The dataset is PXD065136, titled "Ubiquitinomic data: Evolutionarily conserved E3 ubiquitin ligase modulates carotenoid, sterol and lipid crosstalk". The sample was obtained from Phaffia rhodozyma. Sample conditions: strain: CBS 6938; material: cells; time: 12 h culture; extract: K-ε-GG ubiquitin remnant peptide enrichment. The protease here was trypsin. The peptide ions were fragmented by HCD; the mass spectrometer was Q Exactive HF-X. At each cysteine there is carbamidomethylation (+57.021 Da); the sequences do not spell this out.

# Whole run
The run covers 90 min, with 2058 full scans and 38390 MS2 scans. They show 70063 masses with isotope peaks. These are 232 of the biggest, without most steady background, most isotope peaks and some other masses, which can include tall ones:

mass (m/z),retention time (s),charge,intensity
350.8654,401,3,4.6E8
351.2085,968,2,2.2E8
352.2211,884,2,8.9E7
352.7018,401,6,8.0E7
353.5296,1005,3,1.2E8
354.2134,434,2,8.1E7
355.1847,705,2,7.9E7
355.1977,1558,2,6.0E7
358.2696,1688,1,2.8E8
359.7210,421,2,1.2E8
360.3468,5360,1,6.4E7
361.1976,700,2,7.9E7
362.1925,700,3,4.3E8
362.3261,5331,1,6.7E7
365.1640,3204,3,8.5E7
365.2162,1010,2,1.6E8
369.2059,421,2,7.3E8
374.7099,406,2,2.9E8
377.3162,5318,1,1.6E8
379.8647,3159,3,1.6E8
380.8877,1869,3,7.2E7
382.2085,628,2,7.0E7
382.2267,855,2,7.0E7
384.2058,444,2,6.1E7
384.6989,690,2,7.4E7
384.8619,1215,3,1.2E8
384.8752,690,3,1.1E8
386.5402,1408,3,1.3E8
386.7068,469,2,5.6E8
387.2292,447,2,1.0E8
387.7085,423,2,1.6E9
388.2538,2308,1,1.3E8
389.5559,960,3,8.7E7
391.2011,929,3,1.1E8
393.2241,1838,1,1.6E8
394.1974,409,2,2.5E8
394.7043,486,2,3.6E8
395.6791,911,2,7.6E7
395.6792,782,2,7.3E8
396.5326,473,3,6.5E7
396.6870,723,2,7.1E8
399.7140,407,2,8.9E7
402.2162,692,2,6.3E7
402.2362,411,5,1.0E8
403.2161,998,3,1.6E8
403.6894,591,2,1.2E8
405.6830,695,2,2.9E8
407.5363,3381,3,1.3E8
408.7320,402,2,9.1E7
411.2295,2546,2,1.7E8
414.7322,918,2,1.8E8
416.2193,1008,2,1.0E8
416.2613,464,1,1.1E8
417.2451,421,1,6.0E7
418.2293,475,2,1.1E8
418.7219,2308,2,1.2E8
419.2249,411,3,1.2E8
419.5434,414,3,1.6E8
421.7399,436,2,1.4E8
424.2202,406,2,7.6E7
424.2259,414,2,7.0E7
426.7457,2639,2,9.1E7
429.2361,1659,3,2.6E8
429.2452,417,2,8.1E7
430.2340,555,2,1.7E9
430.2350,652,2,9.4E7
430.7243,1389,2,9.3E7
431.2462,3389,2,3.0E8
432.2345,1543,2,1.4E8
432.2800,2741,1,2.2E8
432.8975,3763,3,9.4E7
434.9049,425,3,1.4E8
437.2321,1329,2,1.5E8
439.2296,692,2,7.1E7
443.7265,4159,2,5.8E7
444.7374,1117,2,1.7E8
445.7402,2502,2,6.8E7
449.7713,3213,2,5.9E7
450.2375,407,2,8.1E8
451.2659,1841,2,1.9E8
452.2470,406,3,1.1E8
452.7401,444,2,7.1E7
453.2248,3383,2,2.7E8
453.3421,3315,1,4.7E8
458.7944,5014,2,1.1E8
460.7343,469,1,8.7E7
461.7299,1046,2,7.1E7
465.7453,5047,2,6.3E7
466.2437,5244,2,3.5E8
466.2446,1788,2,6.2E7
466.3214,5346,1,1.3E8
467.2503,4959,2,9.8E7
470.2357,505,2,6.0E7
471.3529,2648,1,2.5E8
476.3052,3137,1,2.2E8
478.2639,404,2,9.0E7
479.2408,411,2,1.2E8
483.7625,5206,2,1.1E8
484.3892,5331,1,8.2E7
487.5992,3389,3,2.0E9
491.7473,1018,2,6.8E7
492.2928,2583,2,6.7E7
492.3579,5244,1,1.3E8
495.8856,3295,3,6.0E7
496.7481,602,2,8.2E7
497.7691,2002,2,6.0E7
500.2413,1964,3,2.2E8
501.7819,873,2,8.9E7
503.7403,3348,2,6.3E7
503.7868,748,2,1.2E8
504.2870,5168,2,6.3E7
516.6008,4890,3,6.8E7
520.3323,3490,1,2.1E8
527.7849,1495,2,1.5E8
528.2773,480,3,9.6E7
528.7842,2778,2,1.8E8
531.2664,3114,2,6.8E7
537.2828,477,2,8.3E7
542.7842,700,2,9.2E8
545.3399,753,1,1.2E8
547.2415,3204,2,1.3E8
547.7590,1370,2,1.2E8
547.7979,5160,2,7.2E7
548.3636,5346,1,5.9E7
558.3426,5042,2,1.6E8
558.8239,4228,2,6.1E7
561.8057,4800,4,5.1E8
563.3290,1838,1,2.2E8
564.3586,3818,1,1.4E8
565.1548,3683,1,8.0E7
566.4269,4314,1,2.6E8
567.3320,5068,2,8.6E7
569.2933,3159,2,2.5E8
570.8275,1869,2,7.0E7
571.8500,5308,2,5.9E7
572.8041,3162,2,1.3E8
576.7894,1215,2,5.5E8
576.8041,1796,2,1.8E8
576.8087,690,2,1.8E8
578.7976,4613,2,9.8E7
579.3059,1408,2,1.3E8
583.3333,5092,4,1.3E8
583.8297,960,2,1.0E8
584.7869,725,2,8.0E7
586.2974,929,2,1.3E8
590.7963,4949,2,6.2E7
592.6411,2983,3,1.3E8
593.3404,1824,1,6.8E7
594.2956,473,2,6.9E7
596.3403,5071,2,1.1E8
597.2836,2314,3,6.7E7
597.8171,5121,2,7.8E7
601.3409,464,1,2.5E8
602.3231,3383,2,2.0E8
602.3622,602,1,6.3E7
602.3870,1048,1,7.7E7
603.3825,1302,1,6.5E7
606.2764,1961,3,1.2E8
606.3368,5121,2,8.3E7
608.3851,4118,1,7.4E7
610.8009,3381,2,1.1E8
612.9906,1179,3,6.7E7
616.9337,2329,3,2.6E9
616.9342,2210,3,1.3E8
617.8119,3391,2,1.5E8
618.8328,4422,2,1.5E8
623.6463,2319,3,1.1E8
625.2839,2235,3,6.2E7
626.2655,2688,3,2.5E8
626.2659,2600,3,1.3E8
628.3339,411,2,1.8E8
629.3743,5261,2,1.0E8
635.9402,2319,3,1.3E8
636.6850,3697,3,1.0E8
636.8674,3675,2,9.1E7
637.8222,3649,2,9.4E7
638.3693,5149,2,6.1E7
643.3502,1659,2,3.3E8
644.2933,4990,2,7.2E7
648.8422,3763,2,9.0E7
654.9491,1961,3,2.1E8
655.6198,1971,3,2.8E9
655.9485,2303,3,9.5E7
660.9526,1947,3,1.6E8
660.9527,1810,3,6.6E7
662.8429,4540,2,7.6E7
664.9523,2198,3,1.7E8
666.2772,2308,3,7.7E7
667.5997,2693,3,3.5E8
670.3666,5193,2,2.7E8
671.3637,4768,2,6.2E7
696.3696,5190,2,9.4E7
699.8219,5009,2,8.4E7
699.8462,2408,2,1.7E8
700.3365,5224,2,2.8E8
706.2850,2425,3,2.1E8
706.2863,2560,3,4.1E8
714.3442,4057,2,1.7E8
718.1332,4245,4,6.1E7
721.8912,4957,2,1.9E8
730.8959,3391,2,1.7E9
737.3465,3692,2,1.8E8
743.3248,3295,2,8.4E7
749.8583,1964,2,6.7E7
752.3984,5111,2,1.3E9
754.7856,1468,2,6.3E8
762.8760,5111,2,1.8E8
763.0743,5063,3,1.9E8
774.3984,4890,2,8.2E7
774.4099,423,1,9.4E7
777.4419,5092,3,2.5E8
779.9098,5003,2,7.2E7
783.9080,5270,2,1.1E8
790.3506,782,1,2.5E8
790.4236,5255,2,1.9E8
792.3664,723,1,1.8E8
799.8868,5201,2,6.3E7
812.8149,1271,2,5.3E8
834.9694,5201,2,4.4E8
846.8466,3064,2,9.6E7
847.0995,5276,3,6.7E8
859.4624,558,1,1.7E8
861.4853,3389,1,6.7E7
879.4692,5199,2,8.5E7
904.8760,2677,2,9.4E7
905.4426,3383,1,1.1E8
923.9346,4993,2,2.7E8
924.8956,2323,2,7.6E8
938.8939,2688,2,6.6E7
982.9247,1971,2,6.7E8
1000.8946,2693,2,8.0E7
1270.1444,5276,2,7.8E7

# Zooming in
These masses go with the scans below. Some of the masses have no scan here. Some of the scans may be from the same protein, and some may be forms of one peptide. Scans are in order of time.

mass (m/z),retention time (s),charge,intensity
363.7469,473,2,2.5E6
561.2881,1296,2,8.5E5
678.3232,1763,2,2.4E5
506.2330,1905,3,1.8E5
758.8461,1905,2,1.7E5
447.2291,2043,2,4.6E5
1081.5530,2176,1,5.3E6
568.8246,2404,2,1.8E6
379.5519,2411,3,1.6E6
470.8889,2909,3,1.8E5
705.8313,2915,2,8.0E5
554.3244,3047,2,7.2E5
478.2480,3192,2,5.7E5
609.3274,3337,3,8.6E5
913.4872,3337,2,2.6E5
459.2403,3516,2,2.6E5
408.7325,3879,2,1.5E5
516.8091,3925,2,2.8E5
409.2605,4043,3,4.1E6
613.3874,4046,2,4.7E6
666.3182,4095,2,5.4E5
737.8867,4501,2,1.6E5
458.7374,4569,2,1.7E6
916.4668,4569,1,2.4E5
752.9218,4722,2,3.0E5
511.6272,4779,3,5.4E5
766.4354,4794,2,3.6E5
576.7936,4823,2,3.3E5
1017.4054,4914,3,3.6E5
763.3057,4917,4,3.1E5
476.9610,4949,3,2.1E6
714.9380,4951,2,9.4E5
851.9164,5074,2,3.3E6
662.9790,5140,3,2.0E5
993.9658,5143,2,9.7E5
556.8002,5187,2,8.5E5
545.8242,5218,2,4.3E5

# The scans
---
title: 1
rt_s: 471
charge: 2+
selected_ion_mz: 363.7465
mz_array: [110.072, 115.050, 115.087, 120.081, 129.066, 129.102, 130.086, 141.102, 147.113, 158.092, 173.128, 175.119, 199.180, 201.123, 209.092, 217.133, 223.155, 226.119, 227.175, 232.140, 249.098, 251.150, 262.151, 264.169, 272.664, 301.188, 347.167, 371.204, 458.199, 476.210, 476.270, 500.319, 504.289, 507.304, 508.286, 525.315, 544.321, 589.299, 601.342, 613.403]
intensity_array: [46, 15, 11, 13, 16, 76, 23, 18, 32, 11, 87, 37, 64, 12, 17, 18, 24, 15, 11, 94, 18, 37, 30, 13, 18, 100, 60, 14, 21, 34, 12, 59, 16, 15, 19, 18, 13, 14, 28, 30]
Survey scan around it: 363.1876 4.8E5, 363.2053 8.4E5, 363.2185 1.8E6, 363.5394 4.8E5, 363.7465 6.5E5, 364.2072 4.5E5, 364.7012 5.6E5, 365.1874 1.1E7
Peak assignments:
* 147.113 = y1+
* 301.188 = y3+
* 500.319 = y5+
* 613.403 = y6+
* 227.175 = b2+
* 129.102 = y1-H2O+
* 130.086 = y1-NH3+
* 199.180 = a2+
Peptide call: IIAKPGK
Confidence: 0.75
Next best: -
Source protein: Dimeric alpha-beta barrel (A0A0F7SMF1, Phaffia rhodozyma), if the peptide is right

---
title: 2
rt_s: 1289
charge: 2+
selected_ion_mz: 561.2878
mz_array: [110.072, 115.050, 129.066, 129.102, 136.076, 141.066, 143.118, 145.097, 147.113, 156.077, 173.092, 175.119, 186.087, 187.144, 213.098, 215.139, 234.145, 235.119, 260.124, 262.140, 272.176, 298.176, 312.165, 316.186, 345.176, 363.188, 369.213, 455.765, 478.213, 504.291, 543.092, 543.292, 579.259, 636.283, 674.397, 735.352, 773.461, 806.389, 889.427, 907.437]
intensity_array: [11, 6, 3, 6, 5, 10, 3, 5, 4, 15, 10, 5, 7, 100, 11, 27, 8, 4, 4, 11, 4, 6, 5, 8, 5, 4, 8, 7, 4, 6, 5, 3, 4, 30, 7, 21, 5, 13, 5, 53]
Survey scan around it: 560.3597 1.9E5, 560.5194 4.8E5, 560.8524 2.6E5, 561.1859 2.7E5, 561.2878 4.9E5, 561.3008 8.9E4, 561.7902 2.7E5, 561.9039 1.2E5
Peak assignments:
* 147.113 = y1+
* 234.145 = y2+
* 363.188 = y3+
* 478.213 = y4+
* 579.259 = y5+
* 636.283 = y6+
* 735.352 = y7+
* 806.389 = y8+
* 907.437 = y9+
* 215.139 = b2+
* 316.186 = b3+
* 129.102 = y1-H2O+
* 345.176 = y3-H2O+
* 889.427 = y9-H2O+
* 298.176 = b3-H2O+
* 369.213 = b4-H2O+
* 187.144 = a2+
* 145.097 = internal TA-CO
* 173.092 = internal TA
Peptide call: TITAVGTDESK
Confidence: 0.99
Next best: -
Source protein: Uncharacterized protein (A0A0F7SRG6, Phaffia rhodozyma)

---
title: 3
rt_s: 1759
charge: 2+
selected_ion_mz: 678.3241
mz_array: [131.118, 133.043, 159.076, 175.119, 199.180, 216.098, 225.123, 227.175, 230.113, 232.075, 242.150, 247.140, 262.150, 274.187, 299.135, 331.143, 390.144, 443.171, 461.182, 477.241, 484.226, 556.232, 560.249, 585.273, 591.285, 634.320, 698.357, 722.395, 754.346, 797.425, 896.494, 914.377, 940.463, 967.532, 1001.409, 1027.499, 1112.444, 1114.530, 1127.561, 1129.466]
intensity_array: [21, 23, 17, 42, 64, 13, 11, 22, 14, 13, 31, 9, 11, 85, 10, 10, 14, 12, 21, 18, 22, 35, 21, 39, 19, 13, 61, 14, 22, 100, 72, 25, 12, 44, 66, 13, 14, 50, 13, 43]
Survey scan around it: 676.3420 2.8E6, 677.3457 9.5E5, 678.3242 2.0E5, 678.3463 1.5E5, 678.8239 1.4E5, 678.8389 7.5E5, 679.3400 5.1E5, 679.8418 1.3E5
Peak assignments:
* 175.119 = y1+
* 262.150 = y2+
* 477.241 = y4+
* 591.285 = y5+
* 754.346 = y6+
* 914.377 = y7+
* 1001.409 = y8+
* 1129.466 = y9+
* 227.175 = b2+
* 1112.444 = y9-NH3+
* 556.232 = y9-H2O++
* 585.273 = b5-NH3+
* 199.180 = a2+
* 133.043 = imm(C(cam))
Peptide call: LIQSCYNTNSR
Confidence: 0.99
Next best: -
Source protein: Carboxypeptidase (A0A0F7SKW2, Phaffia rhodozyma)
Probably co-isolated: TGACAVVITGHDR, 2+, precursor 678.84. Ions: b2+ 159.076, b3+ 230.113, b4+ 390.144, b5+ 461.182, y4+ 484.226, b6+ 560.249, y6+ 698.357, y7+ 797.425, y8+ 896.494, y9+ 967.532, y10+ 1127.561

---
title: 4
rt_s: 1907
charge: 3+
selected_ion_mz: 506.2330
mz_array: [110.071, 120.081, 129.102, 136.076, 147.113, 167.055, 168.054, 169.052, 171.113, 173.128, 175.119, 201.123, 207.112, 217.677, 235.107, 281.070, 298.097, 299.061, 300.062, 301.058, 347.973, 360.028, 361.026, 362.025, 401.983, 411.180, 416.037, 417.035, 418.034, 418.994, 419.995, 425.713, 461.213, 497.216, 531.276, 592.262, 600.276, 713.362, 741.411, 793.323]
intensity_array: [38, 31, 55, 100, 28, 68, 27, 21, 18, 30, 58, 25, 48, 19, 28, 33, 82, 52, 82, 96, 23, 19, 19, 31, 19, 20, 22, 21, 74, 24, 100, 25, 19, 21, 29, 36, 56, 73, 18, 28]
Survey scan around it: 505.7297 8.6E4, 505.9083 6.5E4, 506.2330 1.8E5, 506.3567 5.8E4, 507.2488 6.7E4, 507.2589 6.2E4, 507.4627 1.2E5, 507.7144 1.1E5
Peak assignments:
* 175.119 = y1+
* 793.323 = y6+
* 461.213 = y7++
* 592.262 = y9++
* 235.107 = b2+
* 207.112 = a2+
* 120.081 = imm(F)
* 136.076 = imm(Y)
Peptide call: YAVFDKDSQQCR
Confidence: 0.90
Next best: -
Source protein: Carboxypeptidase (A0A0F7SKW2, Phaffia rhodozyma)

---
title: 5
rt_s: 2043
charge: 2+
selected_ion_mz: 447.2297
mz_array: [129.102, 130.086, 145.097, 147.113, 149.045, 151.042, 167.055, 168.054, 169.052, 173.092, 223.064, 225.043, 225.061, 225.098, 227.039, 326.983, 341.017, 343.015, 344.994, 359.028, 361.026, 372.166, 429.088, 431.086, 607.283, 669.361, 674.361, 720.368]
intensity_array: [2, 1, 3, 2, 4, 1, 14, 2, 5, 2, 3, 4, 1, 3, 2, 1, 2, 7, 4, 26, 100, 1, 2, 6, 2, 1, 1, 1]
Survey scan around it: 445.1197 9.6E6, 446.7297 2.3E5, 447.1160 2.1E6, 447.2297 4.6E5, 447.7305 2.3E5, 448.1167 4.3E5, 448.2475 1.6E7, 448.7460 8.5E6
Peak assignments:
* 147.113 = y1+
* 669.361 = y5+
* 225.098 = b2+
* 372.166 = b3+
* 129.102 = y1-H2O+
* 130.086 = y1-NH3+
Peptide call: SHFVFEK
Confidence: 0.90
Next best: -
Source protein: thioredoxin-dependent peroxiredoxin (A0A0F7SKR1, Phaffia rhodozyma)

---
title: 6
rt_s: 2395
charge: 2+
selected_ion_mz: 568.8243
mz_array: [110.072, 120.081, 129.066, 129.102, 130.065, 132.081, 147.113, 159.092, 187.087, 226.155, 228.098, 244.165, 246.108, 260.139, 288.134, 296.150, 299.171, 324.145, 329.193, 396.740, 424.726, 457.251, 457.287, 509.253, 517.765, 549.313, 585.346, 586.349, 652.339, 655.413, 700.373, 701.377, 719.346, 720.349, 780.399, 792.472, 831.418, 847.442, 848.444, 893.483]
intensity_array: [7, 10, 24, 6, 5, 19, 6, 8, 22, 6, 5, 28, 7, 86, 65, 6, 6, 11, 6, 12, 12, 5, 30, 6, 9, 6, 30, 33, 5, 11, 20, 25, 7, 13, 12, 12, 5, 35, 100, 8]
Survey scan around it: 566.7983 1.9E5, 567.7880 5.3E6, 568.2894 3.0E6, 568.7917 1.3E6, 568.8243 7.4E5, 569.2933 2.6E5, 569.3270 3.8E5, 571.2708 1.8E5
Peak assignments:
* 147.113 = y1+
* 244.165 = y2+
* 655.413 = y6+
* 792.472 = y7+
* 396.740 = y7++
* 246.108 = b3+
* 652.339 = b7+
* 780.399 = b8+
* 893.483 = b9+
* 129.102 = y1-H2O+
* 226.155 = y2-H2O+
* 228.098 = b3-H2O+
* 110.072 = imm(H)
Peptide call: SGTVHGIQLPK
Confidence: 0.99
Next best: -
Source protein: Phosphoribosylaminoimidazole-succinocarboxamide synthase (A0A0F7SQB5, Phaffia rhodozyma)
Probably co-isolated: TWFDQPGRK, 2+, precursor 567.79. Ions: b2+ 288.134, y4+ 457.287, y5+ 585.346, y6+ 700.373, y7+ 847.442

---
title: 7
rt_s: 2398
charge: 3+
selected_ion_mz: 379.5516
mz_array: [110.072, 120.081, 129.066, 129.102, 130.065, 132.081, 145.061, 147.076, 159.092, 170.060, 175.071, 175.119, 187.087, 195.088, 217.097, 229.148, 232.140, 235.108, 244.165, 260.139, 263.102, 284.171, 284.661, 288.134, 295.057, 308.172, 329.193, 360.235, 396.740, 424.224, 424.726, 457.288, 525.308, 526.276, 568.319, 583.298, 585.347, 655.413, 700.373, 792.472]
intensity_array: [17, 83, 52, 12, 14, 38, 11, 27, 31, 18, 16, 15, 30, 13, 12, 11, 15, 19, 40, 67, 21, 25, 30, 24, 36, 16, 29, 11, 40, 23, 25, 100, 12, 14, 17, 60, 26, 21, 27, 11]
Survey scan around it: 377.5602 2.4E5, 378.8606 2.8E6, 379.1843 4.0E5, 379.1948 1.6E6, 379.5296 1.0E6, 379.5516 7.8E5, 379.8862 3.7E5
Same neutral mass as scan 6, in a different charge state and at about the same time. Shared peaks include scan 6's y2+, y6+, y7+ and y7++.
Peak assignments:
* 244.165 = y2+
* 655.413 = y6+
* 792.472 = y7+
* 396.740 = y7++
* 525.308 = y10++
* 145.061 = b2+
* 129.102 = y1-H2O+
* 110.072 = imm(H)
Peptide call: SGTVHGIQLPK
Confidence: 0.90
Next best: -
Source protein: Phosphoribosylaminoimidazole-succinocarboxamide synthase (A0A0F7SQB5, Phaffia rhodozyma)
Probably co-isolated: TWFDQPGRK, 3+, precursor 378.86. Ions: b2+ 288.134, y3+ 360.235, y4+ 457.288, y5+ 585.347, y6+ 700.373

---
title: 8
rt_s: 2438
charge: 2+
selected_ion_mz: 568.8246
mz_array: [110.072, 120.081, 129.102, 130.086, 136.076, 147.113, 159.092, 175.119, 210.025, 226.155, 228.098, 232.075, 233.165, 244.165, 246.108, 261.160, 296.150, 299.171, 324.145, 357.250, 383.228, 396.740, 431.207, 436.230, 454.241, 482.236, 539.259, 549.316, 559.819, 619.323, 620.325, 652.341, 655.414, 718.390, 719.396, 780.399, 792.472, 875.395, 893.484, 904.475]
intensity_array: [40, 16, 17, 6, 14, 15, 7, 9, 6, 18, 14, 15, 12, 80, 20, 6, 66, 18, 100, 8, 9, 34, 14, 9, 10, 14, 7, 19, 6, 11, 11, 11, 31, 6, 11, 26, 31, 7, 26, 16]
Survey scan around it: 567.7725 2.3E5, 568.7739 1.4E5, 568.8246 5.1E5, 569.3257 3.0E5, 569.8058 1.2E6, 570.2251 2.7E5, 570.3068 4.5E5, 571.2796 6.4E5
Same precursor as scan 6. Recurring here: that scan's b7+, b8+, b9+, y1+, y2+, y6+, y7+ and y7++.
Peak assignments:
* 147.113 = y1+
* 244.165 = y2+
* 357.250 = y3+
* 655.414 = y6+
* 792.472 = y7+
* 396.740 = y7++
* 246.108 = b3+
* 482.236 = b5+
* 539.259 = b6+
* 652.341 = b7+
* 780.399 = b8+
* 893.484 = b9+
* 129.102 = y1-H2O+
* 130.086 = y1-NH3+
* 226.155 = y2-H2O+
* 228.098 = b3-H2O+
* 454.241 = a5+
* 559.819 = precursor-H2O++
* 299.171 = internal GIQ
* 436.230 = internal HGIQ
* 110.072 = imm(H)
Peptide call: SGTVHGIQLPK
Confidence: 0.99
Next best: -
Source protein: Phosphoribosylaminoimidazole-succinocarboxamide synthase (A0A0F7SQB5, Phaffia rhodozyma)

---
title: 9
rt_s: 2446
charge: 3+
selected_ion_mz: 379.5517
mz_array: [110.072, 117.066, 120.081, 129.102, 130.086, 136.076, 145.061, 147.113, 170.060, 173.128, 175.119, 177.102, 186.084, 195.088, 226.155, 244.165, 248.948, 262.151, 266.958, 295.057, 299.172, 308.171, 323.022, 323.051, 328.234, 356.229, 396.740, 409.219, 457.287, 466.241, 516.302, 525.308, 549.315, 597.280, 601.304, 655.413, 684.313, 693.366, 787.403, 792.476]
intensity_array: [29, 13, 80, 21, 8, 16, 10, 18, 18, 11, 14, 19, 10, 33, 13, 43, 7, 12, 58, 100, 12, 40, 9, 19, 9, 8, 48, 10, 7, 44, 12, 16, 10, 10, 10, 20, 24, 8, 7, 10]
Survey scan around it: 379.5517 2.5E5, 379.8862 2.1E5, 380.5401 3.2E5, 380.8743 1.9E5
Same precursor as scan 7. The peaks in common include that scan's b2+, y2+, y6+, y7+, y7++ and y10++.
Peak assignments:
* 147.113 = y1+
* 244.165 = y2+
* 655.413 = y6+
* 792.476 = y7+
* 396.740 = y7++
* 525.308 = y10++
* 145.061 = b2+
* 129.102 = y1-H2O+
* 130.086 = y1-NH3+
* 226.155 = y2-H2O+
* 516.302 = y10-H2O++
* 117.066 = a2+
* 299.172 = internal GIQ
* 308.171 = internal HGI
* 110.072 = imm(H)
Peptide call: SGTVHGIQLPK
Confidence: 0.99
Next best: -
Source protein: Phosphoribosylaminoimidazole-succinocarboxamide synthase (A0A0F7SQB5, Phaffia rhodozyma)

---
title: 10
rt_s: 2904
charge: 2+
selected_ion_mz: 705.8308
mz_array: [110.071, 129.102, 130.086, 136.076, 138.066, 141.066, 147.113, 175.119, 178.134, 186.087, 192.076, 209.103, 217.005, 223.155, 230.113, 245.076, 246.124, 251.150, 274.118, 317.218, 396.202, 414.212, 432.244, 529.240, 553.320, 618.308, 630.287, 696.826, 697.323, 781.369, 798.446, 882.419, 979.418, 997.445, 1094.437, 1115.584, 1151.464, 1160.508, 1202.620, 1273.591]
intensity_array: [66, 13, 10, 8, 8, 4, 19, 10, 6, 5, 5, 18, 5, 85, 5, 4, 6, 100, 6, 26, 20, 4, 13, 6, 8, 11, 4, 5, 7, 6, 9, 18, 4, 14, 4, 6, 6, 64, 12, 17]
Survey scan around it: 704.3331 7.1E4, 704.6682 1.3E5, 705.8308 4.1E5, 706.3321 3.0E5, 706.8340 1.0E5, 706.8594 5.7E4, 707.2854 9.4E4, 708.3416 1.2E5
Peak assignments:
* 147.113 = y1+
* 317.218 = y3+
* 432.244 = y4+
* 618.308 = y6+
* 781.369 = y7+
* 882.419 = y8+
* 997.445 = y9+
* 1160.508 = y10+
* 1273.591 = y11+
* 251.150 = b2+
* 414.212 = b3+
* 529.240 = b4+
* 630.287 = b5+
* 979.418 = b8+
* 1094.437 = b9+
* 1151.464 = b10+
* 129.102 = y1-H2O+
* 130.086 = y1-NH3+
* 396.202 = b3-H2O+
* 223.155 = a2+
* 696.826 = precursor-H2O++
* 697.323 = precursor-NH3++
* 245.076 = internal ED
* 110.071 = imm(H)
* 136.076 = imm(Y)
Peptide call: HLYDTYGEDGLK
Confidence: 0.99
Next best: -
Source protein: Molecular chaperone (DnaJ superfamily) (A0A0F7SNK9, Phaffia rhodozyma)

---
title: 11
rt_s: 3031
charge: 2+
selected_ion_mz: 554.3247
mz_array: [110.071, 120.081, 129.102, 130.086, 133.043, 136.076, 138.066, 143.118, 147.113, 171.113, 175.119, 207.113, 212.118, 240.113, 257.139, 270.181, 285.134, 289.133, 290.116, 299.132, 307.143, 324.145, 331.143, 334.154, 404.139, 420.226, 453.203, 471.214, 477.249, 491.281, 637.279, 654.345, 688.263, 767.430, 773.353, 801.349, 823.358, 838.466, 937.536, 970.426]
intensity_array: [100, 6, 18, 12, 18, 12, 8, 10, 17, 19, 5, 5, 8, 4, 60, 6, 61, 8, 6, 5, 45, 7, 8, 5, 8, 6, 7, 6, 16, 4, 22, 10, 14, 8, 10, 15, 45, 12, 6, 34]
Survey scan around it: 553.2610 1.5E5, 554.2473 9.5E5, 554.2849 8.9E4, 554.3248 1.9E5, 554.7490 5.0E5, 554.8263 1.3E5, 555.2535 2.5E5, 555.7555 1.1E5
Peak assignments:
* 147.113 = y1+
* 491.281 = y5+
* 654.345 = y6+
* 767.430 = y7+
* 838.466 = y8+
* 937.536 = y9+
* 171.113 = b2+
* 270.181 = b3+
* 129.102 = y1-H2O+
* 130.086 = y1-NH3+
* 143.118 = a2+
* 136.076 = imm(Y)
Peptide call: VAVALYTTAAK
Confidence: 0.99
Next best: -
Source protein: Phosphoribosylaminoimidazole-succinocarboxamide synthase (A0A0F7SQB5, Phaffia rhodozyma)
Probably co-isolated: HFWCGLCK, 2+, precursor 554.25. Ions: b2+ 285.134, y2+ 307.143, y3+ 420.226, b3+ 471.214, y4+ 477.249, y5+ 637.279, b5+ 688.263, b6+ 801.349, y6+ 823.358, y7+ 970.426

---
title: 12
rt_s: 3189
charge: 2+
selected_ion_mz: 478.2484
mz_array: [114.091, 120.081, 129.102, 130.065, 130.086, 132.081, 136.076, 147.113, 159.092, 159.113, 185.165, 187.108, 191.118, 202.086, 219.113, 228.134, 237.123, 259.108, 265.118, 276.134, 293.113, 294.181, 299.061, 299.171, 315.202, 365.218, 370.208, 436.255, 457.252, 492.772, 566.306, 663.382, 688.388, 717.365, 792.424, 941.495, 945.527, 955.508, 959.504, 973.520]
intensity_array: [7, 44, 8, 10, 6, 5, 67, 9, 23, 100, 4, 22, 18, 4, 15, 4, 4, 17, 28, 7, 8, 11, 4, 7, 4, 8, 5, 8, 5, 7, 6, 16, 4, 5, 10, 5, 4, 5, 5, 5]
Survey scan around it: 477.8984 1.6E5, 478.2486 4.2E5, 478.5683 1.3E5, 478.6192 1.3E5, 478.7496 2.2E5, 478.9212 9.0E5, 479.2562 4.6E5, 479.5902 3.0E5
Peak assignments:
* 147.113 = y1+
* 294.181 = y2+
* 365.218 = y3+
* 436.255 = y4+
* 663.382 = y6+
* 792.424 = y7+
* 293.113 = b2+
* 129.102 = y1-H2O+
* 130.086 = y1-NH3+
* 265.118 = a2+
* 191.118 = internal AF-CO
* 219.113 = internal AF
* 228.134 = internal NL
* 299.171 = internal NLA
* 370.208 = internal NLAA
* 120.081 = imm(F)
* 136.076 = imm(Y)
Peptide call: YENLAAFK
Confidence: 0.99
Next best: -
Source protein: Dimeric alpha-beta barrel (A0A0F7SMF1, Phaffia rhodozyma)

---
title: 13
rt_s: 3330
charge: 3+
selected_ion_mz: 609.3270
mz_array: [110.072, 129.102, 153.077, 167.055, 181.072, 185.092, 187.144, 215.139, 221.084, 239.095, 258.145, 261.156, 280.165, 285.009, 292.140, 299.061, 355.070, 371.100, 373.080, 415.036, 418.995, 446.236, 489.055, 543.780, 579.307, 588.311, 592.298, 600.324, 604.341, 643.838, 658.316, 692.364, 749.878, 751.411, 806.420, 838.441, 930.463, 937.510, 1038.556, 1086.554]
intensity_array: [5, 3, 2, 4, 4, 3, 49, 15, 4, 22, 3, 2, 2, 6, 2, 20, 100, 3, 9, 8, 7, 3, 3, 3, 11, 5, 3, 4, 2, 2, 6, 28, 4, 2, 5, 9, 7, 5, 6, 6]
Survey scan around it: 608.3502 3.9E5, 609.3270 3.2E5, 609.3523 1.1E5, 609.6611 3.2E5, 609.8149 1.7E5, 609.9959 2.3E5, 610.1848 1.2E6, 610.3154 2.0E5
Peak assignments:
* 261.156 = y3+
* 446.236 = y5+
* 658.316 = y7+
* 930.463 = y10+
* 1086.554 = y12+
* 543.780 = y12++
* 600.324 = y13++
* 643.838 = y14++
* 692.364 = y15++
* 749.878 = y16++
* 806.420 = y17++
* 215.139 = b2+
* 129.102 = y1-H2O+
* 187.144 = a2+
* 258.145 = internal SLG
Peptide call: TILDPSLGVGSKPDGQGGK
Confidence: 0.99
Next best: -
Source protein: Uncharacterized protein (A0A0F7SRG6, Phaffia rhodozyma)

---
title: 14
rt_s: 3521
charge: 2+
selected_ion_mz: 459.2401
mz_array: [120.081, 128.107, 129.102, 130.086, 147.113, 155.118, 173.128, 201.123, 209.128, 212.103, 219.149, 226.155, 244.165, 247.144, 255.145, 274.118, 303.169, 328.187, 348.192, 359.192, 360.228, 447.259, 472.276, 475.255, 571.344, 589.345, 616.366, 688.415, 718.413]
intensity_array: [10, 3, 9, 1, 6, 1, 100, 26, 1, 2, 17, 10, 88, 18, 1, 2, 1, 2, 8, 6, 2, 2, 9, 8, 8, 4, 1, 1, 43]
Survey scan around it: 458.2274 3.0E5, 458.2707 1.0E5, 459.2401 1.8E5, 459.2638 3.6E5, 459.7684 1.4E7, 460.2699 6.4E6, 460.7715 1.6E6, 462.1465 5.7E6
Peak assignments:
* 147.113 = y1+
* 616.366 = y6+
* 129.102 = y1-H2O+
* 130.086 = y1-NH3+
* 274.118 = a2+
Peptide call: DWLVAEGK
Confidence: 0.90
Next best: -
Source protein: Phosphoribosylaminoimidazole-succinocarboxamide synthase (A0A0F7SQB5, Phaffia rhodozyma)
Probably co-isolated: TVFVIDPK, 2+, precursor 459.77. Ions: b2+ 201.123, y2+ 244.165, b3+ 348.192, y3+ 359.192, b4+ 447.259, y4+ 472.276, y5+ 571.344, y6+ 718.413

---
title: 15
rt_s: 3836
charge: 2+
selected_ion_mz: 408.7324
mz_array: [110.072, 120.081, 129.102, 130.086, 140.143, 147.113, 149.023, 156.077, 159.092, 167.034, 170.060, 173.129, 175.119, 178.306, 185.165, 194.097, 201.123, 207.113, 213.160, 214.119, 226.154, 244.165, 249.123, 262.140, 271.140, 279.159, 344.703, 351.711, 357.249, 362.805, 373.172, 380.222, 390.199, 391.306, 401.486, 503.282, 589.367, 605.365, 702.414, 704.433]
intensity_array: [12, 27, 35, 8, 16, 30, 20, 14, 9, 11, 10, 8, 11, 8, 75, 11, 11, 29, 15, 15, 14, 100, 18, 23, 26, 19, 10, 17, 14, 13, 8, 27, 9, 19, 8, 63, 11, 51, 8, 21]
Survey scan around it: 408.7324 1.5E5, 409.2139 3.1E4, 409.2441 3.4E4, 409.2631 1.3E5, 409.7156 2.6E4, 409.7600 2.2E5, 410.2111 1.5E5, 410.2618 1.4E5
Peak assignments: no ion series assigned
Peptide call: no peptide assigned

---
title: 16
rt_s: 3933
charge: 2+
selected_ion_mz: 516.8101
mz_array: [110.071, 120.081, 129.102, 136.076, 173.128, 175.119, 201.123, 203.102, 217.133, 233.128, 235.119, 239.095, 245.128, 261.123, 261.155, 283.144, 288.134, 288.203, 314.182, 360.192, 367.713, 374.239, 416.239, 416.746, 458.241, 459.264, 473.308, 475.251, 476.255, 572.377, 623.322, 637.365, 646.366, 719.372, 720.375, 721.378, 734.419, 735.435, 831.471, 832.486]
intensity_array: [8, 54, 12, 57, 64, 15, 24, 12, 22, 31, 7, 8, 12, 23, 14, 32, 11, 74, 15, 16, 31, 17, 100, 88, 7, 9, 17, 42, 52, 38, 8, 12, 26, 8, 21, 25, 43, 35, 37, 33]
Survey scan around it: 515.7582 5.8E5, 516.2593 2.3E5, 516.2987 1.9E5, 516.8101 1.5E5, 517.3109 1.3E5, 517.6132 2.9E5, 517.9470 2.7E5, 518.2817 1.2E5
Peak assignments:
* 261.155 = y3+
* 374.239 = y4+
* 473.308 = y5+
* 572.377 = y6+
* 735.435 = y7+
* 832.486 = y8+
* 416.746 = y8++
* 201.123 = b2+
* 129.102 = y1-H2O+
* 173.128 = a2+
* 360.192 = internal PYV
* 136.076 = imm(Y)
Peptide call: LSPYVVIGGK
Confidence: 0.99
Next best: -
Source protein: Carboxypeptidase (A0A0F7SKW2, Phaffia rhodozyma)

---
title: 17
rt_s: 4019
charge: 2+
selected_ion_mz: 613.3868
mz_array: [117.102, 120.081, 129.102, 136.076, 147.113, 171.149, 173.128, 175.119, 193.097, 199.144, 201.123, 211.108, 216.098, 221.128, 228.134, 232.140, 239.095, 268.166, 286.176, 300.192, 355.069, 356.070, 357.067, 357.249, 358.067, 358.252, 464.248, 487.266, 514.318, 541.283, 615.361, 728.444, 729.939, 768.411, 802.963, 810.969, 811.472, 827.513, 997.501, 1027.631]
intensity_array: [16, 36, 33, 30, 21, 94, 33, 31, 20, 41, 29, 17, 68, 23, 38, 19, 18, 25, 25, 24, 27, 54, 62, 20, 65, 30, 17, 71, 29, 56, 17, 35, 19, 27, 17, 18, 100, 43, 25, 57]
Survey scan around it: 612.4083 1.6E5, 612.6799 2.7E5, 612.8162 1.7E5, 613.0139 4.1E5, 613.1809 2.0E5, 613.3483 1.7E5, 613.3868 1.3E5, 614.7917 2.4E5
Peak assignments:
* 147.113 = y1+
* 487.266 = y4+
* 615.361 = y5+
* 728.444 = y6+
* 827.513 = y7+
* 1027.631 = y9+
* 514.318 = y9++
* 199.144 = b2+
* 286.176 = b3+
* 129.102 = y1-H2O+
* 268.166 = b3-H2O+
* 171.149 = a2+
* 300.192 = internal VSI
Peptide call: VVSIVIKPGWK
Confidence: 0.99
Next best: -
Source protein: Molecular chaperone (DnaJ superfamily) (A0A0F7SNK9, Phaffia rhodozyma)

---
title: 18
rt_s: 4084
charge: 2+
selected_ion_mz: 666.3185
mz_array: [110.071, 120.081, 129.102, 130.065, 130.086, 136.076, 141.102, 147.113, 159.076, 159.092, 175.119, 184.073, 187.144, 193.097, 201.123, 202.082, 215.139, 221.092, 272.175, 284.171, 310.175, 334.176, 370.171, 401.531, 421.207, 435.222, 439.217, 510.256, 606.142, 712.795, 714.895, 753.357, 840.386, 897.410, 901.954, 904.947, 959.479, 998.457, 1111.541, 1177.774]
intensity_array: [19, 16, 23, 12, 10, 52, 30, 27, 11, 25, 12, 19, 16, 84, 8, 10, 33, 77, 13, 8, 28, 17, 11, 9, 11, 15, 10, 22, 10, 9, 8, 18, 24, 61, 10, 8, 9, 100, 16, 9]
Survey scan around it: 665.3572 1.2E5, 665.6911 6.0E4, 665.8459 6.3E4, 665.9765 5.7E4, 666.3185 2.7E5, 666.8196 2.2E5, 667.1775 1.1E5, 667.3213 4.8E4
Peak assignments:
* 147.113 = y1+
* 310.175 = y2+
* 439.217 = y3+
* 510.256 = y4+
* 753.357 = y6+
* 840.386 = y7+
* 897.410 = y8+
* 998.457 = y9+
* 1111.541 = y10+
* 221.092 = b2+
* 334.176 = b3+
* 435.222 = b4+
* 129.102 = y1-H2O+
* 130.086 = y1-NH3+
* 421.207 = y3-H2O+
* 193.097 = a2+
* 159.076 = internal TG
* 184.073 = internal GSG-H2O
* 187.144 = internal IT-CO
* 202.082 = internal GSG
* 215.139 = internal IT
* 136.076 = imm(Y)
* 159.092 = imm(W)
Peptide call: GYITGSGWAEYK
Confidence: 0.99
Next best: -
Source protein: Phosphoribosylaminoimidazole-succinocarboxamide synthase (A0A0F7SQB5, Phaffia rhodozyma)

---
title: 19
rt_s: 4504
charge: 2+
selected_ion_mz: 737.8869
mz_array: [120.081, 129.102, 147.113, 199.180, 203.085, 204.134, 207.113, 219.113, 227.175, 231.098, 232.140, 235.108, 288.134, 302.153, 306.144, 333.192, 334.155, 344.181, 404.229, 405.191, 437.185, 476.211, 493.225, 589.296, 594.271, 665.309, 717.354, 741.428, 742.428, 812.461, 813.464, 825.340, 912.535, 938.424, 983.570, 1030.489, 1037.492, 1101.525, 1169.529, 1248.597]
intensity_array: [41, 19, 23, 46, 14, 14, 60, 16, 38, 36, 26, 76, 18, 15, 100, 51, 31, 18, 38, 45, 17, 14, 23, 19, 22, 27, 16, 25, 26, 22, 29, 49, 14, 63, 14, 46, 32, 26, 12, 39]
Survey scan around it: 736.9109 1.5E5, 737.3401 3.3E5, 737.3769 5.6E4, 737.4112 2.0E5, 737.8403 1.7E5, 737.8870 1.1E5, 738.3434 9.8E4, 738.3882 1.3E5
Peak assignments: no ion series assigned
Peptide call: none found
Several fragments fit a peptide of similar m/z: SFAMVLCATSSDGK, 2+, precursor 737.34. Ions: y1+ 147.113, y2+ 204.134, b2+ 235.108, b3+ 306.144, b4+ 437.185, y5+ 493.225, y6+ 594.271, y7+ 665.309, y8+ 825.340, y9+ 938.424, y10+ 1037.492

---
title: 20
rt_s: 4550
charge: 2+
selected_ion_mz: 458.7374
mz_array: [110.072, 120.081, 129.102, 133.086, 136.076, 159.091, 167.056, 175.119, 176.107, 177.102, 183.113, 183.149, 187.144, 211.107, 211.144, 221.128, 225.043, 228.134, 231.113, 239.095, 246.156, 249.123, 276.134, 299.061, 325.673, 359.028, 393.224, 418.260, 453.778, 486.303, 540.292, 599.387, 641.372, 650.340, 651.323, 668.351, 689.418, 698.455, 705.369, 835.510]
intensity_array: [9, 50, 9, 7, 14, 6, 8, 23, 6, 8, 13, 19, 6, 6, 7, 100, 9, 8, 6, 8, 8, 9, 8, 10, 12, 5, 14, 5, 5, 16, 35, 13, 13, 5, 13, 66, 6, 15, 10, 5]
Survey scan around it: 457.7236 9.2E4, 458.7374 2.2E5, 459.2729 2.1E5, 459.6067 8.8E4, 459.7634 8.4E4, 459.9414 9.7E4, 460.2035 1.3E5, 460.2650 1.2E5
Peak assignments:
* 175.119 = y1+
* 246.156 = y2+
* 393.224 = y3+
* 540.292 = y4+
* 668.351 = y5+
* 249.123 = b2+
* 651.323 = y5-NH3+
* 231.113 = b2-H2O+
* 221.128 = a2+
* 276.134 = internal FQ
* 120.081 = imm(F)
Peptide call: TFQFFAR
Confidence: 0.99
Next best: -
Source protein: Got1-domain-containing protein (A0A0F7SNT8, Phaffia rhodozyma)
Probably co-isolated: LNLEAHVLPLTR, 3+, precursor 459.27. Ions: b2+ 228.134, y4+ 486.303, y5+ 599.387, y6+ 698.455, y7+ 835.510

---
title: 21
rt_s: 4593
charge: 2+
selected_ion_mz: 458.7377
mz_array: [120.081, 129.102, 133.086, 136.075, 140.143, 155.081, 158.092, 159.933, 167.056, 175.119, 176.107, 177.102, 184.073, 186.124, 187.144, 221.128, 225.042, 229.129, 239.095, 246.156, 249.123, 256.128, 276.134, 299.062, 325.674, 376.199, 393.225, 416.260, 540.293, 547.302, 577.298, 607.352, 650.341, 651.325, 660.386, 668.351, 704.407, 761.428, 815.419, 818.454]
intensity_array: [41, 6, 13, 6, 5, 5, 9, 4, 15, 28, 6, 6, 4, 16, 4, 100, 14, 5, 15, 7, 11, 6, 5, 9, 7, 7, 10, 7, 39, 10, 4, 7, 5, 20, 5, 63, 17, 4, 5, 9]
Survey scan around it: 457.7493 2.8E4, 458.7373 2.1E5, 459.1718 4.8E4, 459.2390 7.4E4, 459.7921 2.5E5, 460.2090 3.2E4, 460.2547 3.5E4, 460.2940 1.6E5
Same precursor as scan 20. Recurring here: scan 20's b2+, y1+, y2+, y3+, y4+ and y5+.
Peak assignments:
* 175.119 = y1+
* 246.156 = y2+
* 393.225 = y3+
* 540.293 = y4+
* 668.351 = y5+
* 815.419 = y6+
* 249.123 = b2+
* 158.092 = y1-NH3+
* 229.129 = y2-NH3+
* 376.199 = y3-NH3+
* 651.325 = y5-NH3+
* 221.128 = a2+
* 276.134 = internal FQ
* 120.081 = imm(F)
Peptide call: TFQFFAR
Confidence: 0.99
Next best: -
Source protein: Got1-domain-containing protein (A0A0F7SNT8, Phaffia rhodozyma)

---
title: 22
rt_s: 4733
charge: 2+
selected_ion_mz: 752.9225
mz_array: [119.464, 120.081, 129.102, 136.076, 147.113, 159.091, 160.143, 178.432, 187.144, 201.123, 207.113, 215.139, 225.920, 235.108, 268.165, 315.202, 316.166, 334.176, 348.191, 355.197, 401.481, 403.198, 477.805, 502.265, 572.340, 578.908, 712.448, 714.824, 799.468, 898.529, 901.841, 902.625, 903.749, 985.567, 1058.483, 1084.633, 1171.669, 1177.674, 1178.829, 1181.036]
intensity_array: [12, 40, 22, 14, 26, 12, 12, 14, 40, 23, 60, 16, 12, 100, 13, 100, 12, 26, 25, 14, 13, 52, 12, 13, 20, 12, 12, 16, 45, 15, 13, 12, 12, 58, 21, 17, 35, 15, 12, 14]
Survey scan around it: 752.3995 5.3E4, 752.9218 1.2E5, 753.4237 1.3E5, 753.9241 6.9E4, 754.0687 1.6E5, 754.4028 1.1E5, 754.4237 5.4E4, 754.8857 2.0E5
Peak assignments:
* 147.113 = y1+
* 315.202 = y3+
* 572.340 = y6+
* 799.468 = y8+
* 898.529 = y9+
* 985.567 = y10+
* 1084.633 = y11+
* 1171.669 = y12+
* 235.108 = b2+
* 334.176 = b3+
* 129.102 = y1-H2O+
* 201.123 = y2-NH3+
* 316.166 = b3-H2O+
* 403.198 = b4-H2O+
* 502.265 = b5-H2O+
* 207.113 = a2+
* 268.165 = internal GLP
* 355.197 = internal SGLP
* 120.081 = imm(F)
Peptide call: SFVSVSVVQSGLPAK
Confidence: 0.99
Next best: -
Source protein: Proteins containing the RNA recognition motif (A0A0F7ST52, Phaffia rhodozyma)

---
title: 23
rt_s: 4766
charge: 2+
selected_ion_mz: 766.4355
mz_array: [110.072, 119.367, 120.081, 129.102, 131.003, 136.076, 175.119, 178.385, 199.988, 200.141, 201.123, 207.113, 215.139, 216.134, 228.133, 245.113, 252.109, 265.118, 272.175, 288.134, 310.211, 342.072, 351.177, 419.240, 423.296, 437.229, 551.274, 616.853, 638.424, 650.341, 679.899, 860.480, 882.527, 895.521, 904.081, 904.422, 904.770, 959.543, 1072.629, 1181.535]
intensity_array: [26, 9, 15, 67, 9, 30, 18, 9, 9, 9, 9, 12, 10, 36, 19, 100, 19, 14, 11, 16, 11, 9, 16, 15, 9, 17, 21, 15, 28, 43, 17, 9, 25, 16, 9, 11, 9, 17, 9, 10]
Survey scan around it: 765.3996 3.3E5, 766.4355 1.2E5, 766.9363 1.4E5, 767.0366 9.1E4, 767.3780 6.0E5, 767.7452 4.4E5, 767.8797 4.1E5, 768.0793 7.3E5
Peak assignments:
* 245.113 = y2+
* 882.527 = y8+
* 616.853 = y11++
* 437.229 = b3+
* 551.274 = b4+
* 650.341 = b5+
* 860.480 = b7+
* 959.543 = b8+
* 1072.629 = b9+
* 272.175 = a2+
* 310.211 = internal VPL
* 351.177 = internal HNV
* 423.296 = internal PLVL
* 638.424 = internal PLVLSK
* 110.072 = imm(H)
Peptide call: WLHNVPLVLSKPE
Confidence: 0.99
Next best: -
Source protein: Carboxypeptidase (A0A0F7SKW2, Phaffia rhodozyma)

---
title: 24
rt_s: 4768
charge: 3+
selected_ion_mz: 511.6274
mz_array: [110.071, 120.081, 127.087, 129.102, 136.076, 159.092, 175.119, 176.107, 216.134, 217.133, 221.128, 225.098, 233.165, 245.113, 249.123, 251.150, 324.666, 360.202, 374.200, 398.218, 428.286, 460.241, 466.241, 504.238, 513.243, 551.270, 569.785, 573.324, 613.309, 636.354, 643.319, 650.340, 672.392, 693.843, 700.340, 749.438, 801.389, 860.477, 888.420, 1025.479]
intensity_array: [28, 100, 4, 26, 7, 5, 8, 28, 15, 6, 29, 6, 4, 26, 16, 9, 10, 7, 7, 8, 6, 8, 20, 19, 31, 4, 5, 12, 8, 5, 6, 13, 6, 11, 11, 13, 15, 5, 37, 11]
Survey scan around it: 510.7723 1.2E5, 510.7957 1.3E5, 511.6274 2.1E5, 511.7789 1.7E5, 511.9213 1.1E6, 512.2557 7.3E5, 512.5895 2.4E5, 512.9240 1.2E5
Peak assignments:
* 245.113 = y2+
* 460.241 = y4+
* 573.324 = y5+
* 672.392 = y6+
* 551.270 = b4+
* 650.340 = b5+
* 374.200 = b6++
* 860.477 = b7+
* 110.071 = imm(H)
* 159.092 = imm(W)
Peptide call: WLHNVPLVLSKPE isolated at M+1
Confidence: 0.99
Next best: -
Source protein: Carboxypeptidase (A0A0F7SKW2, Phaffia rhodozyma)

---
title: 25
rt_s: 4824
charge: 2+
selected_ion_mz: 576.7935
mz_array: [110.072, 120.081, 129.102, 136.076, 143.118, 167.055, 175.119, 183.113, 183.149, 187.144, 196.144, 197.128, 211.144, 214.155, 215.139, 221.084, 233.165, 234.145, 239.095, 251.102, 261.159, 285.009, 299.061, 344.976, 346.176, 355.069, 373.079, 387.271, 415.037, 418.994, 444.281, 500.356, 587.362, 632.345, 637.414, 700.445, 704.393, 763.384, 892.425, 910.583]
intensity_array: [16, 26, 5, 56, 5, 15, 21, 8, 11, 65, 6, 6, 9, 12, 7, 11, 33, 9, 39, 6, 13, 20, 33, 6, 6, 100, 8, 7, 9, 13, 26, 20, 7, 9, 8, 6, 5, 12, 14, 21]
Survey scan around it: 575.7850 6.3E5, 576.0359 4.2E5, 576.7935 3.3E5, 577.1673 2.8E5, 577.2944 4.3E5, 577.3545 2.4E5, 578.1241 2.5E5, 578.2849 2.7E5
Peak assignments:
* 234.145 = y2+
* 444.281 = y4+
* 632.345 = y6+
* 763.384 = y7+
* 892.425 = y8+
* 261.159 = b2+
* 129.102 = y1-H2O+
* 233.165 = a2+
* 120.081 = imm(F)
Peptide call: LFEMGMPISK
Confidence: 0.99
Next best: -
Source protein: Molecular chaperone (DnaJ superfamily) (A0A0F7SNK9, Phaffia rhodozyma)

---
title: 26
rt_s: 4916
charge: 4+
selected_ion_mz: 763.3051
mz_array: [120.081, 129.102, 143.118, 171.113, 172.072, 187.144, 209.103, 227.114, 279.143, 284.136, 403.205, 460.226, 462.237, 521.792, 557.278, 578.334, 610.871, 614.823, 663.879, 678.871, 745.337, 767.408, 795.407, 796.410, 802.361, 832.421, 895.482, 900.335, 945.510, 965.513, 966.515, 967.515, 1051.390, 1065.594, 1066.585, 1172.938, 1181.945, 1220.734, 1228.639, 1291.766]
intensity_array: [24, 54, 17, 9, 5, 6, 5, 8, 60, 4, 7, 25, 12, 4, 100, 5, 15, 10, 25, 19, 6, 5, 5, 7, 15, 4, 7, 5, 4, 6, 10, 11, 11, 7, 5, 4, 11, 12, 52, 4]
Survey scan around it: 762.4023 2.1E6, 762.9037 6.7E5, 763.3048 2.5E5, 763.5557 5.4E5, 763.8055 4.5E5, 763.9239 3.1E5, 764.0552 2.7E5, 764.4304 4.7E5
Peak assignments:
* 403.205 = y5+
* 460.226 = y6+
* 557.278 = y7+
* 279.143 = y7++
* 745.337 = y9+
* 802.361 = y10+
* 172.072 = b3+
* 900.335 = b20++
* 1051.390 = b24++
* 1181.945 = b27++
* 1172.938 = b27-H2O++
* 120.081 = imm(F)
Peptide call: GGGMGGMGGMGGHDHSPFGDMGGGFGGMPGGGGGR
Confidence: 0.90
Next best: -
Source protein: Molecular chaperone (DnaJ superfamily) (A0A0F7SNK9, Phaffia rhodozyma)

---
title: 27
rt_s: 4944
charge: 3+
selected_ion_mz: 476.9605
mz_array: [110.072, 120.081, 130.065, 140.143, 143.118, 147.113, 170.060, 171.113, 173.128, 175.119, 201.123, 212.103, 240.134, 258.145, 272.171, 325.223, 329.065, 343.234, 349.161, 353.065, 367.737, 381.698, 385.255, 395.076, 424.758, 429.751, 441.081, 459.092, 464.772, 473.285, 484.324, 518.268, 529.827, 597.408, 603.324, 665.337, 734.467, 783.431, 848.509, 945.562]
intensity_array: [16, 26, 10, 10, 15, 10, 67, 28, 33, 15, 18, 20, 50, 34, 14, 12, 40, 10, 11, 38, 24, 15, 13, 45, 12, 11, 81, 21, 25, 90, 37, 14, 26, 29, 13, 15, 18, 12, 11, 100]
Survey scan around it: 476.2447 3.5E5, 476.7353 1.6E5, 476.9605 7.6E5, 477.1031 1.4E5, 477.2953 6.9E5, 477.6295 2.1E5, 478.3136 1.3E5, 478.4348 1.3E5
Peak assignments:
* 175.119 = y1+
* 272.171 = y2+
* 385.255 = y3+
* 484.324 = y4+
* 597.408 = y5+
* 734.467 = y6+
* 367.737 = y6++
* 848.509 = y7+
* 424.758 = y7++
* 529.827 = y9++
* 171.113 = b2+
* 258.145 = b3+
* 240.134 = b3-H2O+
* 143.118 = a2+
* 173.128 = internal SI-CO
* 201.123 = internal SI
* 212.103 = internal PN
* 349.161 = internal PNH
* 110.072 = imm(H)
Peptide call: LGSIIPNHLVLPR
Confidence: 0.99
Next best: -
Source protein: Phosphoribosylaminoimidazole-succinocarboxamide synthase (A0A0F7SQB5, Phaffia rhodozyma)

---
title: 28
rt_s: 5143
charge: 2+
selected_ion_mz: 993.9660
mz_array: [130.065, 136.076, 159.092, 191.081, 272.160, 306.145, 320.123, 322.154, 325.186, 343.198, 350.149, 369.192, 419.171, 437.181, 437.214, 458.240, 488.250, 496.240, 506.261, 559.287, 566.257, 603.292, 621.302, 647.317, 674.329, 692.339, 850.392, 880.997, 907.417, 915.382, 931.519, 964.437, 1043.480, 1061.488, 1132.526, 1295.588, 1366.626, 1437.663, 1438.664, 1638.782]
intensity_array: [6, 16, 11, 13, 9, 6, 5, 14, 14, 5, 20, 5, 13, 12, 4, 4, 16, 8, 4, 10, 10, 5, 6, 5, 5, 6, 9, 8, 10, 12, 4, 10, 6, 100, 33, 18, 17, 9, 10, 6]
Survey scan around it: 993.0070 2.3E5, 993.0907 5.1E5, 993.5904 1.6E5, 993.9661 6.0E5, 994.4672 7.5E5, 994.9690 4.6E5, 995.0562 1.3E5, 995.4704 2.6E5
Peak assignments:
* 496.240 = y4+
* 850.392 = y7+
* 907.417 = y8+
* 964.437 = y9+
* 1061.488 = y10+
* 1132.526 = y11+
* 1295.588 = y12+
* 1366.626 = y13+
* 1437.663 = y14+
* 350.149 = b2+
* 437.181 = b3+
* 621.302 = b5+
* 692.339 = b6+
* 1043.480 = y10-H2O+
* 419.171 = b3-H2O+
* 603.292 = b5-H2O+
* 674.329 = b6-H2O+
* 322.154 = a2+
* 272.160 = internal SLA
* 306.145 = internal AAY
* 343.198 = internal SLAA
* 437.214 = internal PGGPQ
* 458.240 = internal WSLA
* 566.257 = internal PGGPQE
* 136.076 = imm(Y)
* 159.092 = imm(W)
* 1438.664 = y14+ iso1
Peptide call: YWSLAAYAPGGPQESFDK
Confidence: 0.99
Next best: -
Source protein: Phosphoribosylaminoimidazole-succinocarboxamide synthase (A0A0F7SQB5, Phaffia rhodozyma)

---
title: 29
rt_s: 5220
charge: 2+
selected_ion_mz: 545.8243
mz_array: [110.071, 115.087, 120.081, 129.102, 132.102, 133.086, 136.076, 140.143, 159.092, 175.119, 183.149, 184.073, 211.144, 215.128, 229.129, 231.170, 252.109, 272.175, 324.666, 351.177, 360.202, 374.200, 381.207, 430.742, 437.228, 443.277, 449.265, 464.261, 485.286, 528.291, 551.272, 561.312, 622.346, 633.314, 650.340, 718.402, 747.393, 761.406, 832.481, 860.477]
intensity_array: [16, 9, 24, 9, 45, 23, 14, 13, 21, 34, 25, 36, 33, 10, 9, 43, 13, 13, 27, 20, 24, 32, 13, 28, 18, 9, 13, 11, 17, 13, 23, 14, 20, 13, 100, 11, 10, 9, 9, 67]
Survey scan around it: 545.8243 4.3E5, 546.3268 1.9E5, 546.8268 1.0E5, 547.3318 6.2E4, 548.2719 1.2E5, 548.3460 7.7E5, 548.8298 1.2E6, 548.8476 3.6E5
Compared with scan 23, this peptide measures about 441.22 Da lighter. Shared peaks include scan 23's b3+, b4+, b5+ and b7+.
Peak assignments:
* 132.102 = y1+
* 231.170 = y2+
* 437.228 = b3+
* 551.272 = b4+
* 650.340 = b5+
* 747.393 = b6+
* 374.200 = b6++
* 860.477 = b7+
* 430.742 = b7++
* 633.314 = b5-NH3+
* 272.175 = a2+
* 622.346 = a5+
* 832.481 = a7+
* 183.149 = internal PL-CO
* 211.144 = internal PL
* 252.109 = internal HN
* 351.177 = internal HNV
* 464.261 = internal LHNV
* 110.071 = imm(H)
* 159.092 = imm(W)
Peptide call: WLHNVPLVL
Confidence: 0.99
Next best: -
Source protein: Carboxypeptidase (A0A0F7SKW2, Phaffia rhodozyma)

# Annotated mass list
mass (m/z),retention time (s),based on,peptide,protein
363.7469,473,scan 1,IIAKPGK (uncertain),"Dimeric alpha-beta barrel (A0A0F7SMF1), if the peptide is right"
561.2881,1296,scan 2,TITAVGTDESK,Uncharacterized protein (A0A0F7SRG6)
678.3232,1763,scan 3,LIQSCYNTNSR,Carboxypeptidase (A0A0F7SKW2)
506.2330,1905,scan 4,YAVFDKDSQQCR,Carboxypeptidase (A0A0F7SKW2)
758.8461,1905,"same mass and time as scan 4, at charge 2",YAVFDKDSQQCR,Carboxypeptidase (A0A0F7SKW2)
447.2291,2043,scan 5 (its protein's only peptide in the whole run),SHFVFEK,thioredoxin-dependent peroxiredoxin (A0A0F7SKR1) (rests on one peptide)
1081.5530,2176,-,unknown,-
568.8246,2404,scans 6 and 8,SGTVHGIQLPK,Phosphoribosylaminoimidazole-succinocarboxamide synthase (A0A0F7SQB5)
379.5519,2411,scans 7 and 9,SGTVHGIQLPK,Phosphoribosylaminoimidazole-succinocarboxamide synthase (A0A0F7SQB5)
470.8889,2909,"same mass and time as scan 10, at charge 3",HLYDTYGEDGLK,Molecular chaperone (DnaJ superfamily) (A0A0F7SNK9)
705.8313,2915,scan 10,HLYDTYGEDGLK,Molecular chaperone (DnaJ superfamily) (A0A0F7SNK9)
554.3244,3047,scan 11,VAVALYTTAAK,Phosphoribosylaminoimidazole-succinocarboxamide synthase (A0A0F7SQB5)
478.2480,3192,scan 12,YENLAAFK,Dimeric alpha-beta barrel (A0A0F7SMF1)
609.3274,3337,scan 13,TILDPSLGVGSKPDGQGGK,Uncharacterized protein (A0A0F7SRG6)
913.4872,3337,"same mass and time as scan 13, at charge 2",TILDPSLGVGSKPDGQGGK,Uncharacterized protein (A0A0F7SRG6)
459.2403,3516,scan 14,DWLVAEGK,Phosphoribosylaminoimidazole-succinocarboxamide synthase (A0A0F7SQB5)
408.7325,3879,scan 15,unknown,-
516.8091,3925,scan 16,LSPYVVIGGK,Carboxypeptidase (A0A0F7SKW2)
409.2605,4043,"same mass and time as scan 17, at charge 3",VVSIVIKPGWK,Molecular chaperone (DnaJ superfamily) (A0A0F7SNK9)
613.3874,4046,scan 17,VVSIVIKPGWK,Molecular chaperone (DnaJ superfamily) (A0A0F7SNK9)
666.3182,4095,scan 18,GYITGSGWAEYK,Phosphoribosylaminoimidazole-succinocarboxamide synthase (A0A0F7SQB5)
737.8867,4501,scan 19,unknown,-
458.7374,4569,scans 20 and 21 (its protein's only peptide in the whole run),TFQFFAR,Got1-domain-containing protein (A0A0F7SNT8) (rests on one peptide)
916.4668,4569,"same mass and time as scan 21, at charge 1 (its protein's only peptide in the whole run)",TFQFFAR,Got1-domain-containing protein (A0A0F7SNT8) (rests on one peptide)
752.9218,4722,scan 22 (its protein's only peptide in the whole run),SFVSVSVVQSGLPAK,Proteins containing the RNA recognition motif (A0A0F7ST52) (rests on one peptide)
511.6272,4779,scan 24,WLHNVPLVLSKPE isolated at M+1,Carboxypeptidase (A0A0F7SKW2)
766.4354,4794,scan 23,WLHNVPLVLSKPE,Carboxypeptidase (A0A0F7SKW2)
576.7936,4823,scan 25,LFEMGMPISK,Molecular chaperone (DnaJ superfamily) (A0A0F7SNK9)
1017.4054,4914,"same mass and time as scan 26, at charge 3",GGGMGGMGGMGGHDHSPFGDMGGGFGGMPGGGGGR,Molecular chaperone (DnaJ superfamily) (A0A0F7SNK9)
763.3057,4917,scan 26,GGGMGGMGGMGGHDHSPFGDMGGGFGGMPGGGGGR,Molecular chaperone (DnaJ superfamily) (A0A0F7SNK9)
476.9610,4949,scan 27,LGSIIPNHLVLPR,Phosphoribosylaminoimidazole-succinocarboxamide synthase (A0A0F7SQB5)
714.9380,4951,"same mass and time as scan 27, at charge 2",LGSIIPNHLVLPR,Phosphoribosylaminoimidazole-succinocarboxamide synthase (A0A0F7SQB5)
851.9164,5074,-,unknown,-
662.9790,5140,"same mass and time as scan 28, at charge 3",YWSLAAYAPGGPQESFDK,Phosphoribosylaminoimidazole-succinocarboxamide synthase (A0A0F7SQB5)
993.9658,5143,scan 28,YWSLAAYAPGGPQESFDK,Phosphoribosylaminoimidazole-succinocarboxamide synthase (A0A0F7SQB5)
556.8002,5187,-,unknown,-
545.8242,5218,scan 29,WLHNVPLVL,Carboxypeptidase (A0A0F7SKW2)

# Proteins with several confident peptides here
- Scans 2 and 13: 2 peptides of Uncharacterized protein (A0A0F7SRG6, Phaffia rhodozyma). These scans cover residues 86-115 of its 150 residues.
- Scans 3, 4, 16, 23, 24 and 29: 5 peptides of Carboxypeptidase (A0A0F7SKW2, Phaffia rhodozyma). These scans cover residues 295-306, 318-328, 468-477 and 523-535 of its 535 residues.
- Scans 6, 7, 8, 9, 11, 14, 18, 27 and 28: 6 peptides of Phosphoribosylaminoimidazole-succinocarboxamide synthase (A0A0F7SQB5, Phaffia rhodozyma). These scans cover residues 67-79, 124-135, 137-147, 195-205, 250-267 and 272-279 of its 312 residues.
- Scans 10, 17, 25 and 26: 4 peptides of Molecular chaperone (DnaJ superfamily) (A0A0F7SNK9, Phaffia rhodozyma). These scans cover residues 65-76, 120-154, 202-212 and 300-309 of its 344 residues.